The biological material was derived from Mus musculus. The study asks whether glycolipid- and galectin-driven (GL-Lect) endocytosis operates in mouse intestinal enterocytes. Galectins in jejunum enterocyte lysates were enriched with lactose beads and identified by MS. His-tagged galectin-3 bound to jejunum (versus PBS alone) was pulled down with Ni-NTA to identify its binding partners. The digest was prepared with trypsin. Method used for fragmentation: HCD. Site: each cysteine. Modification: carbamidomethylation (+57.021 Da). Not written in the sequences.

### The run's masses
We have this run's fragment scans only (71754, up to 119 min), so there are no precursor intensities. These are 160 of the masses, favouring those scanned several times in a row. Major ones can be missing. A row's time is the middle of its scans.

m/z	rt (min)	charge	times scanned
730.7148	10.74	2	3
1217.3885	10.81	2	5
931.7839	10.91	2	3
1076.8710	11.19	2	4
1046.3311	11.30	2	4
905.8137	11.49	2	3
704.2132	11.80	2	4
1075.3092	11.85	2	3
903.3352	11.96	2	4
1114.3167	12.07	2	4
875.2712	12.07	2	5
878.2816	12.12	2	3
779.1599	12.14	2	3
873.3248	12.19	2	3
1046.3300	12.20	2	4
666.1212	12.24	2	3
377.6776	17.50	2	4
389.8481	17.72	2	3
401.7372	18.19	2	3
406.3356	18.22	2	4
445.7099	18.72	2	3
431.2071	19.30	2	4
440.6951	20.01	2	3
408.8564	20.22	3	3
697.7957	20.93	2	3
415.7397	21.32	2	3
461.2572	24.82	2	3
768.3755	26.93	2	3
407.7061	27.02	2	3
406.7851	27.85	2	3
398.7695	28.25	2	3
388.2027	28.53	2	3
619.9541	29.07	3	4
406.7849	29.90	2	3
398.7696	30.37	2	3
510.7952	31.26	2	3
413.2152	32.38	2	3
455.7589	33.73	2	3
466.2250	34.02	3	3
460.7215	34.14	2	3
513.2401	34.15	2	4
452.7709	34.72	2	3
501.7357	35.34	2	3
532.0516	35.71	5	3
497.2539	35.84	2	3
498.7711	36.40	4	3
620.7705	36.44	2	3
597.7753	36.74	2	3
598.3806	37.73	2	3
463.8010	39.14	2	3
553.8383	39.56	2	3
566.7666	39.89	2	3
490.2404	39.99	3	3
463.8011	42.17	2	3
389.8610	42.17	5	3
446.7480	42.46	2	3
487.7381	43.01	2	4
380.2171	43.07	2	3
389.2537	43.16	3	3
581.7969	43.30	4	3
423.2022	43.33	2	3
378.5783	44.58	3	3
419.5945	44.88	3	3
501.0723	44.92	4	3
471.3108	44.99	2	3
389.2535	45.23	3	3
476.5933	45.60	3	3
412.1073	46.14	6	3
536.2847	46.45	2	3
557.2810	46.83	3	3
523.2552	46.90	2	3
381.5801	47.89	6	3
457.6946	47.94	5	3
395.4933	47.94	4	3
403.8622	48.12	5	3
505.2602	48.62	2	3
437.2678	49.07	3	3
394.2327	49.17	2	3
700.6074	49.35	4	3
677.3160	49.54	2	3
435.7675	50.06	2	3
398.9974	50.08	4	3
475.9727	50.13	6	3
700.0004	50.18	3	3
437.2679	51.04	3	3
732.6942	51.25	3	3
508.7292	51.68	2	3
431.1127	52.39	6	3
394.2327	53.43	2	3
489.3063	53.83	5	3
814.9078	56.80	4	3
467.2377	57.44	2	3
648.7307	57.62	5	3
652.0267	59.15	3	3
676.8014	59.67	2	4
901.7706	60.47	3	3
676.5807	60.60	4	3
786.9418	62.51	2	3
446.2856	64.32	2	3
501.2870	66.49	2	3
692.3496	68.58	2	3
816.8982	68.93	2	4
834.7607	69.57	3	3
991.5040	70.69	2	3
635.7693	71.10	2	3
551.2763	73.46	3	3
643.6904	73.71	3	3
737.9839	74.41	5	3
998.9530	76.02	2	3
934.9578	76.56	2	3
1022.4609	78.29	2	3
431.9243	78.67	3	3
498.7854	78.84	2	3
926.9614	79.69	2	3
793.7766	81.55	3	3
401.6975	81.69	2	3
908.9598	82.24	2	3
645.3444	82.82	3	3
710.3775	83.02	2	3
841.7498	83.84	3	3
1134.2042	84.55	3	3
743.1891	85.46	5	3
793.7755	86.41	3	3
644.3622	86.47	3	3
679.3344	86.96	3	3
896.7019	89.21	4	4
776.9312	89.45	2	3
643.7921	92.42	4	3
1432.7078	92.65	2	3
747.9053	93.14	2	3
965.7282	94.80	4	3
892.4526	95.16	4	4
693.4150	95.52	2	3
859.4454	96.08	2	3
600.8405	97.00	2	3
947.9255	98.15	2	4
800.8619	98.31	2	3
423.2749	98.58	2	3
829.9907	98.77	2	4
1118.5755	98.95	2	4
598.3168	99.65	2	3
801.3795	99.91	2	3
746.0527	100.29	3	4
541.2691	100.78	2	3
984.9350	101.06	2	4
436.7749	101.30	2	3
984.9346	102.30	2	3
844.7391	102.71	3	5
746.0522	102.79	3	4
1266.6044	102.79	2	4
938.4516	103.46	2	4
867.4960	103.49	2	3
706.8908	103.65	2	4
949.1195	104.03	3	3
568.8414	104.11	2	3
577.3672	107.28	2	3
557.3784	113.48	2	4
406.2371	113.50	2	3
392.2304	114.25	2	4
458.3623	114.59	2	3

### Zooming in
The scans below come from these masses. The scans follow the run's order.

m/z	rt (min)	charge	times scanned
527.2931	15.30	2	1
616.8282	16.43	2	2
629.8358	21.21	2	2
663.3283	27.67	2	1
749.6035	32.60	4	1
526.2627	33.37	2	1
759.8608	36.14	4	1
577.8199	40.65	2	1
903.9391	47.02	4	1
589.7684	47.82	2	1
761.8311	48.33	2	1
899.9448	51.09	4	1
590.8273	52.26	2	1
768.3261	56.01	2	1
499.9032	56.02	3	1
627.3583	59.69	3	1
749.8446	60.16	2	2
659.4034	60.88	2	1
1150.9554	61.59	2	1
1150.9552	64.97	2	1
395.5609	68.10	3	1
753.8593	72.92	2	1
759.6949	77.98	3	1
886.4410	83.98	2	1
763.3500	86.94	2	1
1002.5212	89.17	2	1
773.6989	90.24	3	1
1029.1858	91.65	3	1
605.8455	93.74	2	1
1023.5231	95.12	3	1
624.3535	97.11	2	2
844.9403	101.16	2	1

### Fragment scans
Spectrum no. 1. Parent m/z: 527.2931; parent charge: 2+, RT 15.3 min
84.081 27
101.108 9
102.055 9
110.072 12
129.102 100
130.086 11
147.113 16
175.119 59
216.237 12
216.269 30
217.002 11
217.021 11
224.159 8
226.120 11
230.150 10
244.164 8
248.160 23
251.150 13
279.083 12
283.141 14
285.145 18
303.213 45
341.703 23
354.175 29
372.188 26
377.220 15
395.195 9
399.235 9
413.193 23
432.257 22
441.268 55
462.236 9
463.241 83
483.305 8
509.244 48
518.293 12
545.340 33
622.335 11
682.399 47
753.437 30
Assigned peaks: 175.119 [y1 +R]; 303.213 [y2 +K]; 432.257 [y3 +E]; 545.340 [y4 +I]; 682.399 [y5 +H]; 341.703 [y5++]; 753.437 [y6 +A]; 377.220 [y6++]; 441.268 [y7++ +K]; 372.188 [b4]; 509.244 [b5 +H]; 622.335 [b6 +I]; 283.141 [b3-H2O]; 354.175 [b4-H2O]; 518.293 [precursor-H2O++]; 251.150 [internal HI]; 84.081 [imm. K-NH3]; 101.108 [imm. K]; 102.055 [imm. E]; 110.072 [imm. H]
What it could be:
  GDKAHIEKR - 99%

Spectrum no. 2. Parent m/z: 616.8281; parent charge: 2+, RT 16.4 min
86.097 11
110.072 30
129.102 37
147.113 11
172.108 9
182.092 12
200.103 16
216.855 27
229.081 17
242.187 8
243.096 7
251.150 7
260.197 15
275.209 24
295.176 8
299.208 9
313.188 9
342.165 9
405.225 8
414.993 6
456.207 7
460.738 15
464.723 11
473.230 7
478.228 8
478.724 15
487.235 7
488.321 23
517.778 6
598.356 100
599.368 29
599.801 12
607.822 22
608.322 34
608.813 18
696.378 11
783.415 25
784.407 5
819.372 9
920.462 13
Assigned peaks: 147.113 [y1 +K]; 260.197 [y2 +L]; 696.378 [y6]; 783.415 [y7 +S]; 920.462 [y8 +H]; 460.738 [y8++]; 200.103 [b2 +QA]; 313.188 [b3 +L]; 487.235 [b9++]; 129.102 [y1-H2O]; 242.187 [y2-H2O]; 182.092 [b2-H2O]; 295.176 [b3-H2O]; 819.372 [b8-NH3]; 478.228 [b9-H2O++]; 478.724 [b9-NH3++]; 172.108 [a2]; 607.822 [precursor-H2O++]; 251.150 [internal LH]; 86.097 [imm. L/I]; 110.072 [imm. H]
What it could be:
  QALHSGQNHLK - 99%

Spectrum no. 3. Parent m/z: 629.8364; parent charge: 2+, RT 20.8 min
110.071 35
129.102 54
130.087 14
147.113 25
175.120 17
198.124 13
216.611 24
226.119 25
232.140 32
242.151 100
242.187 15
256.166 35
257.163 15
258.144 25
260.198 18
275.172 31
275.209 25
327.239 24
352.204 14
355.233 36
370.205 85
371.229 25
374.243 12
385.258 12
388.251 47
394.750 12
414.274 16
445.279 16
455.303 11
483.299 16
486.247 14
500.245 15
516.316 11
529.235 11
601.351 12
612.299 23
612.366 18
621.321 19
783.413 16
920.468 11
Compared with scan 2, the neutral mass is about 26.02 Da heavier. The peaks in common include scan 2's y1, y2, y7 and y8. Shifted by that mass, divided by the ion's charge: scan 2's b2 to 226.119, b9++ to 500.245.
Assigned peaks: 147.113 [y1 +K]; 260.198 [y2 +L]; 783.413 [y7]; 920.468 [y8 +H]; 226.119 [b2 +(+26)-QA]; 500.245 [b9++]; 129.102 [y1-H2O]; 130.087 [y1-NH3]; 242.187 [y2-H2O]; 198.124 [a2]; 621.321 [precursor-NH3++]; 110.071 [imm. H]
What it could be:
  (+26)-QALHSGQNHLK - 80%

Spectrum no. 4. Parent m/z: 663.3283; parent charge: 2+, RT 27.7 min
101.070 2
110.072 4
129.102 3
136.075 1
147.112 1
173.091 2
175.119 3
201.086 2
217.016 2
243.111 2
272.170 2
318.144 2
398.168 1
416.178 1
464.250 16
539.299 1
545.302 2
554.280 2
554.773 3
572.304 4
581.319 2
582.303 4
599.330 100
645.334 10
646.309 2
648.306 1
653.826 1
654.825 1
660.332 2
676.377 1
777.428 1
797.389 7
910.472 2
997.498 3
Assigned peaks: 175.119 [y1 +R]; 545.302 [y4 +LQE]; 660.332 [y5 +D]; 797.389 [y6 +H]; 910.472 [y7 +L]; 997.498 [y8 +S]; 201.086 [b2 +AE]; 416.178 [b4 +QS]; 554.280 [y9-H2O++]; 554.773 [y9-NH3++]; 398.168 [b4-H2O]; 648.306 [b6-H2O]; 173.091 [a2]; 101.070 [imm. Q]; 110.072 [imm. H]
What it could be:
  AEQSLHDLQER - 99%

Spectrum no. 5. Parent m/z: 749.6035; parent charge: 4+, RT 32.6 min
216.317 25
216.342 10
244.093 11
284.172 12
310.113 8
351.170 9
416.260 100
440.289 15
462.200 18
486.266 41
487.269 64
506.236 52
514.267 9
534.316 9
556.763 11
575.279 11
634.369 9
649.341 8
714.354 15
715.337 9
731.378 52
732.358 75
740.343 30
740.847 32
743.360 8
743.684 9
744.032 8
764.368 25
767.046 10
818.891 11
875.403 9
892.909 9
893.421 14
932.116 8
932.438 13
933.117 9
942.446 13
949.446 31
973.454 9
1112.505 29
Assigned peaks: 284.172 [y2 +HK]; 534.316 [y4 +IH]; 649.341 [y5 +D]; 764.368 [y6 +N(deam)]; 949.446 [y8 +GQ]; 1112.505 [y9 +Y]; 556.763 [y9++]; 818.891 [y14++]; 932.116 [y26+++]; 892.909 [b18++]; 942.446 [b19++ +V]; 875.403 [y7-NH3]; 932.438 [y8-NH3]
What it could be:
  NSSYVHGGVDASGKPQEAVYGQN(deam)DIHHK - 90%

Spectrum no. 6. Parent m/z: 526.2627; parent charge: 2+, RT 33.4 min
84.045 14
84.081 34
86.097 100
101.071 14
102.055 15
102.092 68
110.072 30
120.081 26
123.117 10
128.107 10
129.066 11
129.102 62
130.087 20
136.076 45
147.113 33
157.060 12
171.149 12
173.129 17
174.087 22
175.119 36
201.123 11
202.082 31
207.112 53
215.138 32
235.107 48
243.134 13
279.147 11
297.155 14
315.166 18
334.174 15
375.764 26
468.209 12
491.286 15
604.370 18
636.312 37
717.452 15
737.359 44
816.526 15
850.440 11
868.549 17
Assigned peaks: 175.119 [y1 +R]; 636.312 [y6]; 737.359 [y7 +T]; 850.440 [y8 +L]; 202.082 [b2 +NS]; 315.166 [b3 +L]; 297.155 [b3-H2O]; 174.087 [a2]; 86.097 [imm. L/I]
What it could be:
  NSLTGSSVMR - 90%

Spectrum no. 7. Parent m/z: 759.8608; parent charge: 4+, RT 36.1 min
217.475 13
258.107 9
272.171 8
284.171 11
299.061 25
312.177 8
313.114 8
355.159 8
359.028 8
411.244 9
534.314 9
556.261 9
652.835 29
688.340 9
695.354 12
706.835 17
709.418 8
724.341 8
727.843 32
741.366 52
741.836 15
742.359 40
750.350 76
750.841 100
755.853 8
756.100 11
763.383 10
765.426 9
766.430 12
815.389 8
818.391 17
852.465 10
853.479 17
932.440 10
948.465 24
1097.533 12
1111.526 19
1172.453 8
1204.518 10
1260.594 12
Assigned peaks: 284.171 [y2 +HK]; 534.314 [y4 +IH]; 763.383 [y6 +ND]; 948.465 [y8 +GQ]; 1111.526 [y9 +Y]; 556.261 [y9++]; 818.391 [y14++]; 815.389 [y23+++]; 313.114 [b3-H2O]
What it could be:
  (ac)-NSSYVHGGVDASGKPQEAVYGQNDIHHK - 35%

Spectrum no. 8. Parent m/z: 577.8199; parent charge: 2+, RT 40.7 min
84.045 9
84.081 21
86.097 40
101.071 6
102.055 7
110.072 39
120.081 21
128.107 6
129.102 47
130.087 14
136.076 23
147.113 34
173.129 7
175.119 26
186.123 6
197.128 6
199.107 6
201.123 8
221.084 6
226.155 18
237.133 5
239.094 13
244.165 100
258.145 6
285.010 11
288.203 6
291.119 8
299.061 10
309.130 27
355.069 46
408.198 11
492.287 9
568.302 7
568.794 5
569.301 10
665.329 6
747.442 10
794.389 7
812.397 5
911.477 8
Assigned peaks: 147.113 [y1 +K]; 244.165 [y2 +P]; 747.442 [y7]; 492.287 [y9++ +HV]; 309.130 [b3 +NGH]; 408.198 [b4 +V]; 665.329 [b7 +GIS]; 812.397 [b8 +F]; 911.477 [b9 +V]; 129.102 [y1-H2O]; 130.087 [y1-NH3]; 226.155 [y2-H2O]; 291.119 [b3-H2O]; 794.389 [b8-H2O]; 569.301 [precursor-NH3++]; 173.129 [internal IS-CO]; 197.128 [internal VP]; 201.123 [internal IS]; 237.133 [internal HV]; 258.145 [internal GIS]; 84.081 [imm. K-NH3]; 86.097 [imm. L/I]; 110.072 [imm. H]; 120.081 [imm. F]
What it could be:
  NGHVGISFVPK - 99%

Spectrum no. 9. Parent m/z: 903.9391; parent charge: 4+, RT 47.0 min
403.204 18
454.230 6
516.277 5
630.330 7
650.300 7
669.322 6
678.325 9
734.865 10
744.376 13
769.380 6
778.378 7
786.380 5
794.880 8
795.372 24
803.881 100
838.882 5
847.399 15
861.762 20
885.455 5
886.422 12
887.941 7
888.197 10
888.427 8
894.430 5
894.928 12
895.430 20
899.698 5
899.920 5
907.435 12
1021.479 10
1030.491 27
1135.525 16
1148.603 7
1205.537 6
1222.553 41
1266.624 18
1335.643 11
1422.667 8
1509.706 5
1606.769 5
Assigned peaks: 1030.491 [y10]; 650.300 [y13++ +PGD]; 1135.525 [y23++]; 1606.769 [y31++]; 630.330 [b5]; 861.762 [b24+++]; 887.941 [precursor-CH4SO++++]; 899.698 [precursor-NH3++++]; 888.197 [precursor-CH4SO++++ isotope]
What it could be:
  FRPQTISRPLM(ox)GLGQADKDEGPGDPSQEAGTQGR - 60%

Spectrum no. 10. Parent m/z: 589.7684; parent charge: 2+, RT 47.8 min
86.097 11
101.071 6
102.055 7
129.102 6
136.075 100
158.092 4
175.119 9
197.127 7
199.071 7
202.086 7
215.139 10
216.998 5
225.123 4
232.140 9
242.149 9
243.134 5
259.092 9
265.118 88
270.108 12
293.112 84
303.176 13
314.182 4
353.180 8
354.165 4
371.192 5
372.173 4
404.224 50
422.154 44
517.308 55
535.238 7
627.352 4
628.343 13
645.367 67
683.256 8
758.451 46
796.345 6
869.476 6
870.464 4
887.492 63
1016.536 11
Assigned peaks: 175.119 [y1 +R]; 683.256 [y5]; 796.345 [y6 +I]; 199.071 [b2 +(+26)-DG]; 270.108 [b3 +A]; 158.092 [y1-NH3]; 86.097 [imm. L/I]
What it could be:
  (+26)-DGALICTSCR - 35%

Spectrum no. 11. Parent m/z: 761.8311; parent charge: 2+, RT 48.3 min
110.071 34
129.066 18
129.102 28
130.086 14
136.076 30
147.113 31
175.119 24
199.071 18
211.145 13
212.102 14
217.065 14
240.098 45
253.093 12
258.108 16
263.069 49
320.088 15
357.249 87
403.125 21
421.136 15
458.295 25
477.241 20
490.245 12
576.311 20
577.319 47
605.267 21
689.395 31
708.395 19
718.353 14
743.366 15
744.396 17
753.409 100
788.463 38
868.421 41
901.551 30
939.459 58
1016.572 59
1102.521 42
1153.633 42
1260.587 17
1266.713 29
Assigned peaks: 147.113 [y1 +K]; 357.249 [y3 +PL]; 458.295 [y4 +T]; 708.395 [y6 +SY]; 868.421 [y7 +C]; 939.459 [y8 +A]; 1102.521 [y9 +Y]; 1260.587 [y11 +GT]; 263.069 [b2 +M(ox)D]; 320.088 [b3 +G]; 421.136 [b4 +T]; 129.102 [y1-H2O]; 130.086 [y1-NH3]; 199.071 [b2-CH4SO]; 403.125 [b4-H2O]; 136.076 [imm. Y]
What it could be:
  M(ox)DGTYACSYTPLK - 99%

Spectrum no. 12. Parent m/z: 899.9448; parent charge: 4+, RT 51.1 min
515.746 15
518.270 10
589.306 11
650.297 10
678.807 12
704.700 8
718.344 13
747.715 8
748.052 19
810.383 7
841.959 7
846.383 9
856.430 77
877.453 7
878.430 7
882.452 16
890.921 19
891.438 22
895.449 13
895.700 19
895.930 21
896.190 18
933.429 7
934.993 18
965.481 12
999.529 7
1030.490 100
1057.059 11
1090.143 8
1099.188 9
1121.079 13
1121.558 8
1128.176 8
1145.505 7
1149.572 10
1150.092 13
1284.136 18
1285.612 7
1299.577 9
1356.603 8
Assigned peaks: 518.270 [y5]; 589.306 [y6 +A]; 718.344 [y7 +E]; 933.429 [y9 +SQ]; 1030.490 [y10 +P]; 515.746 [y10++]; 1145.505 [y11 +D]; 1299.577 [y13 +PG]; 650.297 [y13++]; 1356.603 [y14 +G]; 678.807 [y14++]; 841.959 [b15++]; 934.993 [b17++ +AD]; 704.700 [b19+++ +KD]; 1121.079 [b20++ +E]; 747.715 [b20+++]; 1149.572 [b21++ +G]; 1284.136 [b24++ +PGD]; 856.430 [b24+++]; 895.449 [precursor-H2O++++]; 895.700 [precursor-NH3++++]; 748.052 [b20+++ isotope]
What it could be:
  FRPQTISRPLMGLGQADKDEGPGDPSQEAGTQGR - 90%

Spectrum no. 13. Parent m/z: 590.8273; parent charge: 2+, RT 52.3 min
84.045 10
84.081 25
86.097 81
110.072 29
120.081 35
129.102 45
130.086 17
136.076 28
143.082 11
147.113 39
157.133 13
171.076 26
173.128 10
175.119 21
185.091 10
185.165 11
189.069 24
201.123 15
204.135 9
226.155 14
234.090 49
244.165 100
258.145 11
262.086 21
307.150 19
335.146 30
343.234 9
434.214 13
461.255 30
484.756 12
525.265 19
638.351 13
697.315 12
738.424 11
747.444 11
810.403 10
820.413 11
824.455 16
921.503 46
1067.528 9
Against scan 8, the neutral mass is about 26.01 Da heavier. Recurring here: scan 8's y1, y2 and y7. Moved by the same mass: that scan's b3 to 335.146, b4 to 434.214.
Assigned peaks: 147.113 [y1 +K]; 244.165 [y2 +P]; 343.234 [y3 +V]; 747.444 [y7]; 335.146 [b3 +(+26)-NGH]; 434.214 [b4 +V]; 129.102 [y1-H2O]; 130.086 [y1-NH3]; 226.155 [y2-H2O]; 820.413 [b8-H2O]; 307.150 [a3]; 173.128 [internal IS-CO]; 201.123 [internal IS]; 258.145 [internal GIS]; 84.081 [imm. K-NH3]; 86.097 [imm. L/I]; 110.072 [imm. H]; 120.081 [imm. F]
What it could be:
  (+26)-NGHVGISFVPK - 85%

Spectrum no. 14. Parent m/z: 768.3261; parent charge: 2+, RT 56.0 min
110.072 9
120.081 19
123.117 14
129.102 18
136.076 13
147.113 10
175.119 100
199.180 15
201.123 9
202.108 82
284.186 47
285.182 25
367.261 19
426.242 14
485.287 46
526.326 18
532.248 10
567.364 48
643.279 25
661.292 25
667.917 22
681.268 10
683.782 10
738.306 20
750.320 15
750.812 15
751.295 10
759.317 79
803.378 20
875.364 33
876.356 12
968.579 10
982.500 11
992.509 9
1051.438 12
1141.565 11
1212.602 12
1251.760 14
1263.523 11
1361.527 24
Assigned peaks: no ion series assigned
What it could be: unidentified

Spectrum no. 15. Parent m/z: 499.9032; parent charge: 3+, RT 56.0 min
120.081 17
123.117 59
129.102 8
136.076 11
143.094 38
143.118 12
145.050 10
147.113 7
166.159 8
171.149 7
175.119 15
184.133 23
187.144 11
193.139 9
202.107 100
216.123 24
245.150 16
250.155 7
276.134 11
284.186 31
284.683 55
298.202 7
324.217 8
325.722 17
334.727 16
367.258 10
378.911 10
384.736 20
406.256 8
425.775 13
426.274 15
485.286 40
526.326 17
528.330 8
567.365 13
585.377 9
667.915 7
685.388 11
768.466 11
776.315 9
Assigned peaks: 175.119 [y1 +R]; 776.315 [y6]; 143.118 [a2]; 120.081 [imm. F]; 136.076 [imm. Y]
What it could be:
  AVFQYIDENQDR - 60%

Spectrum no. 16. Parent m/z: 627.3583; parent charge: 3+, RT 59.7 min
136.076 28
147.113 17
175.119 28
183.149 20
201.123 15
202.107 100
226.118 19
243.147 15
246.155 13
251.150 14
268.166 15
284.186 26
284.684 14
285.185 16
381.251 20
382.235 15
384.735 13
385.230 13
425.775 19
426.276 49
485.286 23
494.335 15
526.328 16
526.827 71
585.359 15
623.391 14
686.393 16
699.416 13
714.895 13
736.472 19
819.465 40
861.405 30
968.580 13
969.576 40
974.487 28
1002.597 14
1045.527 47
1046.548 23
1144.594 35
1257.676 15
Assigned peaks: 175.119 [y1 +R]; 246.155 [y2 +A]; 861.405 [y7]; 974.487 [y8 +L]; 1045.527 [y9 +A]; 1144.594 [y10 +V]; 1257.676 [y11 +I]; 819.465 [y15++]; 243.147 [b2 +KN]; 623.391 [b6]; 736.472 [b7 +I]; 485.286 [y4-H2O]; 226.118 [b2-NH3]; 268.166 [internal PLG]; 381.251 [internal PLGL]; 494.335 [internal PLGLI]
What it could be:
  KNPLGLIVALDENKEAR - 99%

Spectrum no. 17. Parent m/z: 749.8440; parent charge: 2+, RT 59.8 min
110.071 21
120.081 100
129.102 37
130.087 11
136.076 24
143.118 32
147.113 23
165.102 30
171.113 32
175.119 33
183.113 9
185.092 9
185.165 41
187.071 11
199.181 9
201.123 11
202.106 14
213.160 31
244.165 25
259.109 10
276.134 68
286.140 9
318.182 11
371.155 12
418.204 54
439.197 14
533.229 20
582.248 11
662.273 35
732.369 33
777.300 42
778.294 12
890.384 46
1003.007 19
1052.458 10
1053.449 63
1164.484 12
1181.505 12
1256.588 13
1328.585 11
Assigned peaks: 175.119 [y1 +R]; 418.204 [y3 +QD]; 533.229 [y4 +N(deam)]; 662.273 [y5 +E]; 777.300 [y6 +D]; 890.384 [y7 +I]; 1053.449 [y8 +Y]; 1181.505 [y9 +Q]; 1328.585 [y10 +F]; 171.113 [b2 +AV]; 318.182 [b3 +F]; 1164.484 [y9-NH3]; 582.248 [y9-H2O++]; 143.118 [a2]; 276.134 [internal FQ]; 439.197 [internal FQY]; 120.081 [imm. F]; 136.076 [imm. Y]
What it could be:
  AVFQYIDEN(deam)QDR - 98%

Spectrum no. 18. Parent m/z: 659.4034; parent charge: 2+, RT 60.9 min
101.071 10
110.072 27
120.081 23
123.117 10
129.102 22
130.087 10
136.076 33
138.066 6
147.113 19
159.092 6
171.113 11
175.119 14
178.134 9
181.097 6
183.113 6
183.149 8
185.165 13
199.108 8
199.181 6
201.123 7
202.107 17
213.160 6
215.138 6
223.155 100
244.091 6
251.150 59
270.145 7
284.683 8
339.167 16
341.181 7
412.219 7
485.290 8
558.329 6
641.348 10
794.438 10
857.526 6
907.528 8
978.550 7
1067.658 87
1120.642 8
Assigned peaks: 175.119 [y1 +R]; 857.526 [y8]; 1067.658 [y10 +PI]; 251.150 [b2 +HI]; 223.155 [a2]; 185.165 [internal VI-CO]; 213.160 [internal VI]; 101.071 [imm. Q]; 110.072 [imm. H]
What it could be:
  HIPIQVILATGR - 90%

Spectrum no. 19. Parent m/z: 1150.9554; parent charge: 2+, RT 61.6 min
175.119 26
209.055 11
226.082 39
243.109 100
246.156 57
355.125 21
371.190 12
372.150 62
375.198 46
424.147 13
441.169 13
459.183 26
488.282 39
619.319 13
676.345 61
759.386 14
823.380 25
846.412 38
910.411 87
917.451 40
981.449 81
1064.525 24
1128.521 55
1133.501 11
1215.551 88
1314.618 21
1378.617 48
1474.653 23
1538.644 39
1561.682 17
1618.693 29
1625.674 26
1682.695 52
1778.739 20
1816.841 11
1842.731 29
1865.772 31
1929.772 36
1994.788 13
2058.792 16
Assigned peaks: 175.119 [y1 +R]; 246.156 [y2 +A]; 375.198 [y3 +E]; 488.282 [y4 +L]; 619.319 [y5 +M]; 676.345 [y6 +G]; 823.380 [y7 +M(ox)]; 910.411 [y8 +S]; 981.449 [y9 +A]; 1128.521 [y10 +F]; 1215.551 [y11 +S]; 1378.617 [y12 +Y]; 1538.644 [y13 +C]; 1625.674 [y14 +S]; 1682.695 [y15 +G]; 1842.731 [y16 +C]; 1929.772 [y17 +S]; 2058.792 [y18 +E]; 243.109 [b2 +NQ]; 372.150 [b3 +E]; 459.183 [b4 +S]; 759.386 [y7-CH4SO]; 846.412 [y8-CH4SO]; 917.451 [y9-CH4SO]; 1064.525 [y10-CH4SO]; 1314.618 [y12-CH4SO]; 1474.653 [y13-CH4SO]; 1561.682 [y14-CH4SO]; 1618.693 [y15-CH4SO]; 1778.739 [y16-CH4SO]; 1865.772 [y17-CH4SO]; 226.082 [b2-NH3]; 355.125 [b3-NH3]; 441.169 [b4-H2O]
What it could be:
  NQESCGSCYSFASM(ox)GMLEAR - 99%

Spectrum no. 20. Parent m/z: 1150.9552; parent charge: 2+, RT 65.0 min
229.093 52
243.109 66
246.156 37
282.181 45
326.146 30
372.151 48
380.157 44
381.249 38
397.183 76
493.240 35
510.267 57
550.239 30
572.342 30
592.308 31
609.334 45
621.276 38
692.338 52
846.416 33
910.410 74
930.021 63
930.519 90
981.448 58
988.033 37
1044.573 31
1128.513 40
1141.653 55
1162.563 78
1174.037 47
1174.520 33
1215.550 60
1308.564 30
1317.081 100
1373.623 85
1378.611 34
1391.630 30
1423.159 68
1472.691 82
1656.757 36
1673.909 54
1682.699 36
The same precursor as scan 19, but 3 min later. A modification may sit on another residue here, which would move the fragments between the two sites. Shared peaks include scan 19's b3, y2, y8, y9, y10, y11, y12 and y15.
Assigned peaks: 246.156 [y2 +AR]; 692.338 [y6]; 910.410 [y8 +SM]; 981.448 [y9 +A]; 1128.513 [y10 +F]; 1215.550 [y11 +S]; 1378.611 [y12 +Y]; 1682.699 [y15 +GSC]; 243.109 [b2 +NQ]; 372.151 [b3 +E]; 846.416 [y8-CH4SO]
What it could be:
  NQESCGSCYSFASMGM(ox)LEAR - 98%

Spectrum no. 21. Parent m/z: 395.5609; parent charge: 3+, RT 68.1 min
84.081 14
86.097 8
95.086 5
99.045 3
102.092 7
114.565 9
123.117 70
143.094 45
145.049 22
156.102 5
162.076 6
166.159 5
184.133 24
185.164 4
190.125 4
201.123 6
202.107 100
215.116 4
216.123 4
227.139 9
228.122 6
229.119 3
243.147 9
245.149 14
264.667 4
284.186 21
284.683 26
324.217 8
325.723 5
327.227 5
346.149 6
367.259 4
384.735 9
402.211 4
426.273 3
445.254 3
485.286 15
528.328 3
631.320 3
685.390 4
Assigned peaks: 631.320 [y5]; 185.164 [a2]; 84.081 [imm. K-NH3]; 86.097 [imm. L/I]
What it could be:
  VLDLLHEAFK - 60%

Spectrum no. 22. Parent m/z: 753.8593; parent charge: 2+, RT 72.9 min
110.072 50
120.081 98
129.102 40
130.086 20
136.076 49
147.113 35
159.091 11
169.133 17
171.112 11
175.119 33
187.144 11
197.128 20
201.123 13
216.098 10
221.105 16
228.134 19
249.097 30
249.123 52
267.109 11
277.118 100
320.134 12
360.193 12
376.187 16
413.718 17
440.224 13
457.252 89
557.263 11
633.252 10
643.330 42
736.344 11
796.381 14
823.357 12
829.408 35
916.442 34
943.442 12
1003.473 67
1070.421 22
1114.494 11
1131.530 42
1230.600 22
Assigned peaks: 175.119 [y1 +R]; 457.252 [y4 +PNA]; 643.330 [y5 +W]; 829.408 [y6 +W]; 916.442 [y7 +S]; 1003.473 [y8 +S]; 1131.530 [y9 +Q]; 1230.600 [y10 +V]; 277.118 [b2 +FE]; 376.187 [b3 +V]; 440.224 [y4-NH3]; 557.263 [y9-H2O++]; 249.123 [a2]; 216.098 [internal QS]; 228.134 [internal VQ]; 120.081 [imm. F]; 159.091 [imm. W]
What it could be:
  FEVQSSWWPNAR - 99%

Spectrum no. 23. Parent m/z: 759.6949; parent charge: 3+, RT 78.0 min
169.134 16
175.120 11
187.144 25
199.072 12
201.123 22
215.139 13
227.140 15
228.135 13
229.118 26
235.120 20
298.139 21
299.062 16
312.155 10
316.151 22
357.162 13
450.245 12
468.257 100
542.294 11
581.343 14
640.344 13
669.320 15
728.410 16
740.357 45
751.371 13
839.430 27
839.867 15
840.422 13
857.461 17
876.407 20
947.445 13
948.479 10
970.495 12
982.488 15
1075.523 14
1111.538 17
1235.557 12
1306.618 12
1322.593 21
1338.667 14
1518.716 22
Assigned peaks: 468.257 [y4]; 581.343 [y5 +I]; 728.410 [y6 +F]; 857.461 [y7 +E]; 1075.523 [y9 +SM]; 1235.557 [y10 +C]; 1322.593 [y11 +S]; 1518.716 [y13 +PV]; 839.867 [y14++ +C]; 229.118 [b2 +LD]; 316.151 [b3 +S]; 450.245 [y4-H2O]; 839.430 [y7-H2O]; 840.422 [y7-NH3]; 970.495 [y8-H2O]; 298.139 [b3-H2O]; 201.123 [a2]; 235.120 [internal PH]; 357.162 [internal CPV]
What it could be:
  LDSLGLCPVSCSMEFIPHSK - 99%

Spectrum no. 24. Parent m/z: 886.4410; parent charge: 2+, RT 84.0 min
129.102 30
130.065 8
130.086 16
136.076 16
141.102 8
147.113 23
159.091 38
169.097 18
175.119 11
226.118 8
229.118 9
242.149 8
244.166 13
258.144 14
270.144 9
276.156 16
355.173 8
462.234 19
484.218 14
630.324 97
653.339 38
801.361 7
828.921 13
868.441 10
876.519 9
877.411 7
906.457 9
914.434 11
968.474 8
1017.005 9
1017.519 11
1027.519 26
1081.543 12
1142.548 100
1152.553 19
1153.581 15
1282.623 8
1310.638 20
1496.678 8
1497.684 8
Assigned peaks: 147.113 [y1 +K]; 276.156 [y2 +E]; 462.234 [y3 +W]; 630.324 [y5 +PA]; 828.921 [y13++]; 914.434 [b7]; 1027.519 [b8 +L]; 1142.548 [b9 +D]; 1310.638 [b11 +PA]; 129.102 [y1-H2O]; 130.086 [y1-NH3]; 258.144 [y2-H2O]; 141.102 [internal PA-CO]; 169.097 [internal PA]; 229.118 [internal DL]; 355.173 [internal PAW]; 484.218 [internal PAWE]; 159.091 [imm. W]
What it could be:
  DWDRDLLLDPAWEK - 90%

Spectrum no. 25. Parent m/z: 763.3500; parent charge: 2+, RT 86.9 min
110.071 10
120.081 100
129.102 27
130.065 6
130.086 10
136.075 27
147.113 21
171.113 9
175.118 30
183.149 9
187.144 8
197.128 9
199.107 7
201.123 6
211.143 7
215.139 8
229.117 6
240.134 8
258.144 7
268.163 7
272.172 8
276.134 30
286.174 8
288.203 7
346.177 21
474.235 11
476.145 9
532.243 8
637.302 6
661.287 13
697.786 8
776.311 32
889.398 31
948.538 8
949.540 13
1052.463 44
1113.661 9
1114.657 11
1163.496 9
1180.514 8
Assigned peaks: 175.118 [y1 +R]; 532.243 [y4 +NQD]; 661.287 [y5 +E]; 776.311 [y6 +D]; 889.398 [y7 +I]; 1052.463 [y8 +Y]; 1180.514 [y9 +Q]; 199.107 [b2 +(fo)-AV]; 346.177 [b3 +F]; 474.235 [b4 +Q]; 637.302 [b5 +Y]; 1163.496 [y9-NH3]; 171.113 [a2]; 201.123 [internal ID-CO]; 229.117 [internal ID]; 276.134 [internal FQ]; 120.081 [imm. F]; 136.075 [imm. Y]
What it could be:
  (fo)-AVFQYIDENQDR - 85%

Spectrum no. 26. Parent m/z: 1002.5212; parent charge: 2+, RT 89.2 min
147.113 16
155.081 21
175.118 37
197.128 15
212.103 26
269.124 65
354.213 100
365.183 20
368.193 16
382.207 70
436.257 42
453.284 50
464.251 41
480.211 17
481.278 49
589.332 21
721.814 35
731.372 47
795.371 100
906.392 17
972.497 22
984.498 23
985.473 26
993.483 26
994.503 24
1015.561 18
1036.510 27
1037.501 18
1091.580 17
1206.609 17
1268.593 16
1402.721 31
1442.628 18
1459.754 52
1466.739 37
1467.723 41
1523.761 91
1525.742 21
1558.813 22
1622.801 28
Assigned peaks: 147.113 [y1 +K]; 365.183 [y3 +AM(ox)]; 480.211 [y4 +D]; 795.371 [y7 +PFA]; 1036.510 [y9 +LQ]; 1206.609 [y11 +GI]; 1466.739 [y13 +PY]; 1523.761 [y14 +G]; 1622.801 [y15 +V]; 155.081 [b2 +GP]; 269.124 [b3 +N]; 382.207 [b4 +I]; 481.278 [b5 +V]; 731.372 [y7-CH4SO]; 906.392 [y8-NH3]; 1459.754 [y14-CH4SO]; 464.251 [b5-NH3]; 354.213 [a4]; 453.284 [a5]; 212.103 [internal PN]
What it could be:
  GPNIVGPYGILQPFADAM(ox)K - 99%

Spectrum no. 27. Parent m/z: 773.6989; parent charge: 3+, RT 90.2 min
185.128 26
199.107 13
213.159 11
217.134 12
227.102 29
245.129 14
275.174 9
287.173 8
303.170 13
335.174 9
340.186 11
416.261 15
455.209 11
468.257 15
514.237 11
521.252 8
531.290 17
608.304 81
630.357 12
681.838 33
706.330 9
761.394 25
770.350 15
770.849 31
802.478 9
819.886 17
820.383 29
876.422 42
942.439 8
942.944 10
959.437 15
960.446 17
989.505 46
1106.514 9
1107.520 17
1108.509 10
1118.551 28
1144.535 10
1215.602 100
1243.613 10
Assigned peaks: 468.257 [y4]
What it could be:
  (ac)-LDSLGLCPVSCSMEFIPHSK - 25%
  FGCALMEMRHPNSVQEERK - 5%
More than one sequence is compatible with the scan.

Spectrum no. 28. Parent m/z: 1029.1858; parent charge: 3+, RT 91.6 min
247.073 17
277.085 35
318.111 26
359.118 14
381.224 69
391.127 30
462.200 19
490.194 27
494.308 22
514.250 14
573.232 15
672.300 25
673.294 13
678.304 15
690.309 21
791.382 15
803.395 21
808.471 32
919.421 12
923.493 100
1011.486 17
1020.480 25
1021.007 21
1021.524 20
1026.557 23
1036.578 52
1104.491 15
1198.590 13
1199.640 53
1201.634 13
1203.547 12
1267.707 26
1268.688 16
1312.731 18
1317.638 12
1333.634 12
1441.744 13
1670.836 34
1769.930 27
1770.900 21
Assigned peaks: 381.224 [y3 +PHK]; 494.308 [y4 +L]; 808.471 [y8]; 923.493 [y9 +N(deam)]; 1036.578 [y10 +L]; 1199.640 [y11 +Y]; 1312.731 [y12 +L]; 1441.744 [y13 +E]; 1670.836 [y15 +ND]; 1769.930 [y16 +V]; 277.085 [b2 +M(ox)E]; 391.127 [b3 +N]; 490.194 [b4 +V]; 690.309 [b6 +TV]; 803.395 [b7 +L]; 1104.491 [b10 +GED]; 1203.547 [b11 +V]; 573.232 [b5-H2O]; 672.300 [b6-H2O]; 673.294 [b6-NH3]; 462.200 [a4]; 359.118 [internal NDE]
What it could be:
  M(ox)ENVTVLGEDVIVNDELYLN(deam)GASVLPHK - 98%

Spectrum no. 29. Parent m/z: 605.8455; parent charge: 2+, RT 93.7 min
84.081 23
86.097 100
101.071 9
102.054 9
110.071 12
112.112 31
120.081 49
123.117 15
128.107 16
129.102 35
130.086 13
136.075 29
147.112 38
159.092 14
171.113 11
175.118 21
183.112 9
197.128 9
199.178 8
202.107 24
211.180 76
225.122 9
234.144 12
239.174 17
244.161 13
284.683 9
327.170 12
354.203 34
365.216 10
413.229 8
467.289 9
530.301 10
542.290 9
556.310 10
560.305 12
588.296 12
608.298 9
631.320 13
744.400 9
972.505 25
Assigned peaks: 147.112 [y1 +K]; 365.216 [y3 +AF]; 631.320 [y5 +HE]; 744.400 [y6 +L]; 972.505 [y8 +DL]; 239.174 [b2 +(+26)-VL]; 354.203 [b3 +D]; 467.289 [b4 +L]; 129.102 [y1-H2O]; 130.086 [y1-NH3]; 211.180 [a2]; 84.081 [imm. K-NH3]; 86.097 [imm. L/I]; 102.054 [imm. E]; 110.071 [imm. H]; 120.081 [imm. F]
What it could be:
  (+26)-VLDLLHEAFK - 45%

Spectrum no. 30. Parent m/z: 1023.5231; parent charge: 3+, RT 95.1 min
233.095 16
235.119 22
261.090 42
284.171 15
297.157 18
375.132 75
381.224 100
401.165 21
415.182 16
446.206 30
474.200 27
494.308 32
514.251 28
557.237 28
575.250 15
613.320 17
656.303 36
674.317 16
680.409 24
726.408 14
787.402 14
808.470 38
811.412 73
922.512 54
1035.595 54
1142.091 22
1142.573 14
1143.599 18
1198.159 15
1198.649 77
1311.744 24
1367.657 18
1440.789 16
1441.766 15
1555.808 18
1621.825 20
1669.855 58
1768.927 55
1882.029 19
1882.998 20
Against scan 28, the neutral mass is about 16.99 Da lighter. Shared peaks include scan 28's y3, y4 and y8.
Assigned peaks: 284.171 [y2 +HK]; 381.224 [y3 +P]; 494.308 [y4 +L]; 680.409 [y6 +SV]; 808.470 [y8 +GA]; 922.512 [y9 +N]; 1035.595 [y10 +L]; 1198.649 [y11 +Y]; 1311.744 [y12 +L]; 1440.789 [y13 +E]; 1555.808 [y14 +D]; 1669.855 [y15 +N]; 1768.927 [y16 +V]; 261.090 [b2 +ME]; 375.132 [b3 +N]; 474.200 [b4 +V]; 575.250 [b5 +T]; 674.317 [b6 +V]; 787.402 [b7 +L]; 557.237 [b5-H2O]; 656.303 [b6-H2O]; 233.095 [a2]; 446.206 [a4]; 235.119 [internal PH]; 401.165 [internal GEDV]; 415.182 [internal LGED]
What it could be:
  MENVTVLGEDVIVNDELYLNGASVLPHK - 99%

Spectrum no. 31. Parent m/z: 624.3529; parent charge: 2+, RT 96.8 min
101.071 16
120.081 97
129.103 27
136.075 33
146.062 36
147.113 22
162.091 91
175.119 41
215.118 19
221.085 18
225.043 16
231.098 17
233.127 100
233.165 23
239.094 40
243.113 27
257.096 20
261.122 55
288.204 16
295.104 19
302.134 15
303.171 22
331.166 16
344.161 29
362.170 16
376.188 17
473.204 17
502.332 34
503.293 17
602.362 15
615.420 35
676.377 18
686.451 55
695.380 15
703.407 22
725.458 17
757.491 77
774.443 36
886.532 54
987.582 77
Assigned peaks: 175.119 [y1 +R]; 288.204 [y2 +L]; 502.332 [y4 +TI]; 615.420 [y5 +I]; 686.451 [y6 +A]; 757.491 [y7 +A]; 886.532 [y8 +E]; 987.582 [y9 +T]; 261.122 [b2 +(ac)-FA]; 362.170 [b3 +T]; 243.113 [b2-H2O]; 344.161 [b3-H2O]; 473.204 [b4-H2O]; 162.091 [a1]; 233.127 [a2]; 231.098 [internal TE]; 302.134 [internal ATE]; 120.081 [imm. F]
What it could be:
  (ac)-FATEAAITILR - 80%

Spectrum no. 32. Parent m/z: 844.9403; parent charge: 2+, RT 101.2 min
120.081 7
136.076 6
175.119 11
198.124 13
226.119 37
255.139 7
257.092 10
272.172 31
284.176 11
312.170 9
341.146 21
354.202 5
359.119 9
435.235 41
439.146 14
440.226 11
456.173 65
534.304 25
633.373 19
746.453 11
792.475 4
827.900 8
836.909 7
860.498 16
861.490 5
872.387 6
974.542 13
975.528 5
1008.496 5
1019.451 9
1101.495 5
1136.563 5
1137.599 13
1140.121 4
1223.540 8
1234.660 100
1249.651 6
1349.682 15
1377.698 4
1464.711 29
Assigned peaks: 175.119 [y1 +R]; 1008.496 [y9]; 1136.563 [y10 +Q]; 1249.651 [y11 +L]; 1377.698 [y12 +Q]; 312.170 [b2 +(+26)-VW]; 440.226 [b3 +Q]; 284.176 [a2]; 120.081 [imm. F]
What it could be:
  (+26)-VWQLQDLSFQTAAR - 35%

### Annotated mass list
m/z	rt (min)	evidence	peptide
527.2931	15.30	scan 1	GDKAHIEKR
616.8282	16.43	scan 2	QALHSGQNHLK
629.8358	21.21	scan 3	(+26)-QALHSGQNHLK (uncertain)
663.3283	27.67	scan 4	AEQSLHDLQER
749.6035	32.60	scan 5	NSSYVHGGVDASGKPQEAVYGQN(deam)DIHHK
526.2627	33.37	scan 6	NSLTGSSVMR
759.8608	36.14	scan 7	(ac)-NSSYVHGGVDASGKPQEAVYGQNDIHHK (only a guess)
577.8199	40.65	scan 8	NGHVGISFVPK
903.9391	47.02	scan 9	FRPQTISRPLM(ox)GLGQADKDEGPGDPSQEAGTQGR (uncertain)
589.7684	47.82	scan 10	(+26)-DGALICTSCR (only a guess)
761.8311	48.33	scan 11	M(ox)DGTYACSYTPLK
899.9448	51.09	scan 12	FRPQTISRPLMGLGQADKDEGPGDPSQEAGTQGR
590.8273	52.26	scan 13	(+26)-NGHVGISFVPK
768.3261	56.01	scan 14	not assigned
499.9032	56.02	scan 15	AVFQYIDENQDR (uncertain)
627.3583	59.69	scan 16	KNPLGLIVALDENKEAR
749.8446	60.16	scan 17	AVFQYIDEN(deam)QDR
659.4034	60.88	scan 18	HIPIQVILATGR
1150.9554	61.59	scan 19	NQESCGSCYSFASM(ox)GMLEAR
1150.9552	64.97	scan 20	NQESCGSCYSFASMGM(ox)LEAR
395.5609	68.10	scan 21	VLDLLHEAFK (uncertain)
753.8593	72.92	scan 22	FEVQSSWWPNAR
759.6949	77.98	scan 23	LDSLGLCPVSCSMEFIPHSK
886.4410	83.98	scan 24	DWDRDLLLDPAWEK
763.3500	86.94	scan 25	(fo)-AVFQYIDENQDR
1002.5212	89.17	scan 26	GPNIVGPYGILQPFADAM(ox)K
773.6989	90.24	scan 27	(ac)-LDSLGLCPVSCSMEFIPHSK (only a guess)
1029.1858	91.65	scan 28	M(ox)ENVTVLGEDVIVNDELYLN(deam)GASVLPHK
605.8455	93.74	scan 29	(+26)-VLDLLHEAFK (only a guess)
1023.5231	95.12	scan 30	MENVTVLGEDVIVNDELYLNGASVLPHK
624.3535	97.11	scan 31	(ac)-FATEAAITILR (uncertain)
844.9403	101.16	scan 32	(+26)-VWQLQDLSFQTAAR (only a guess)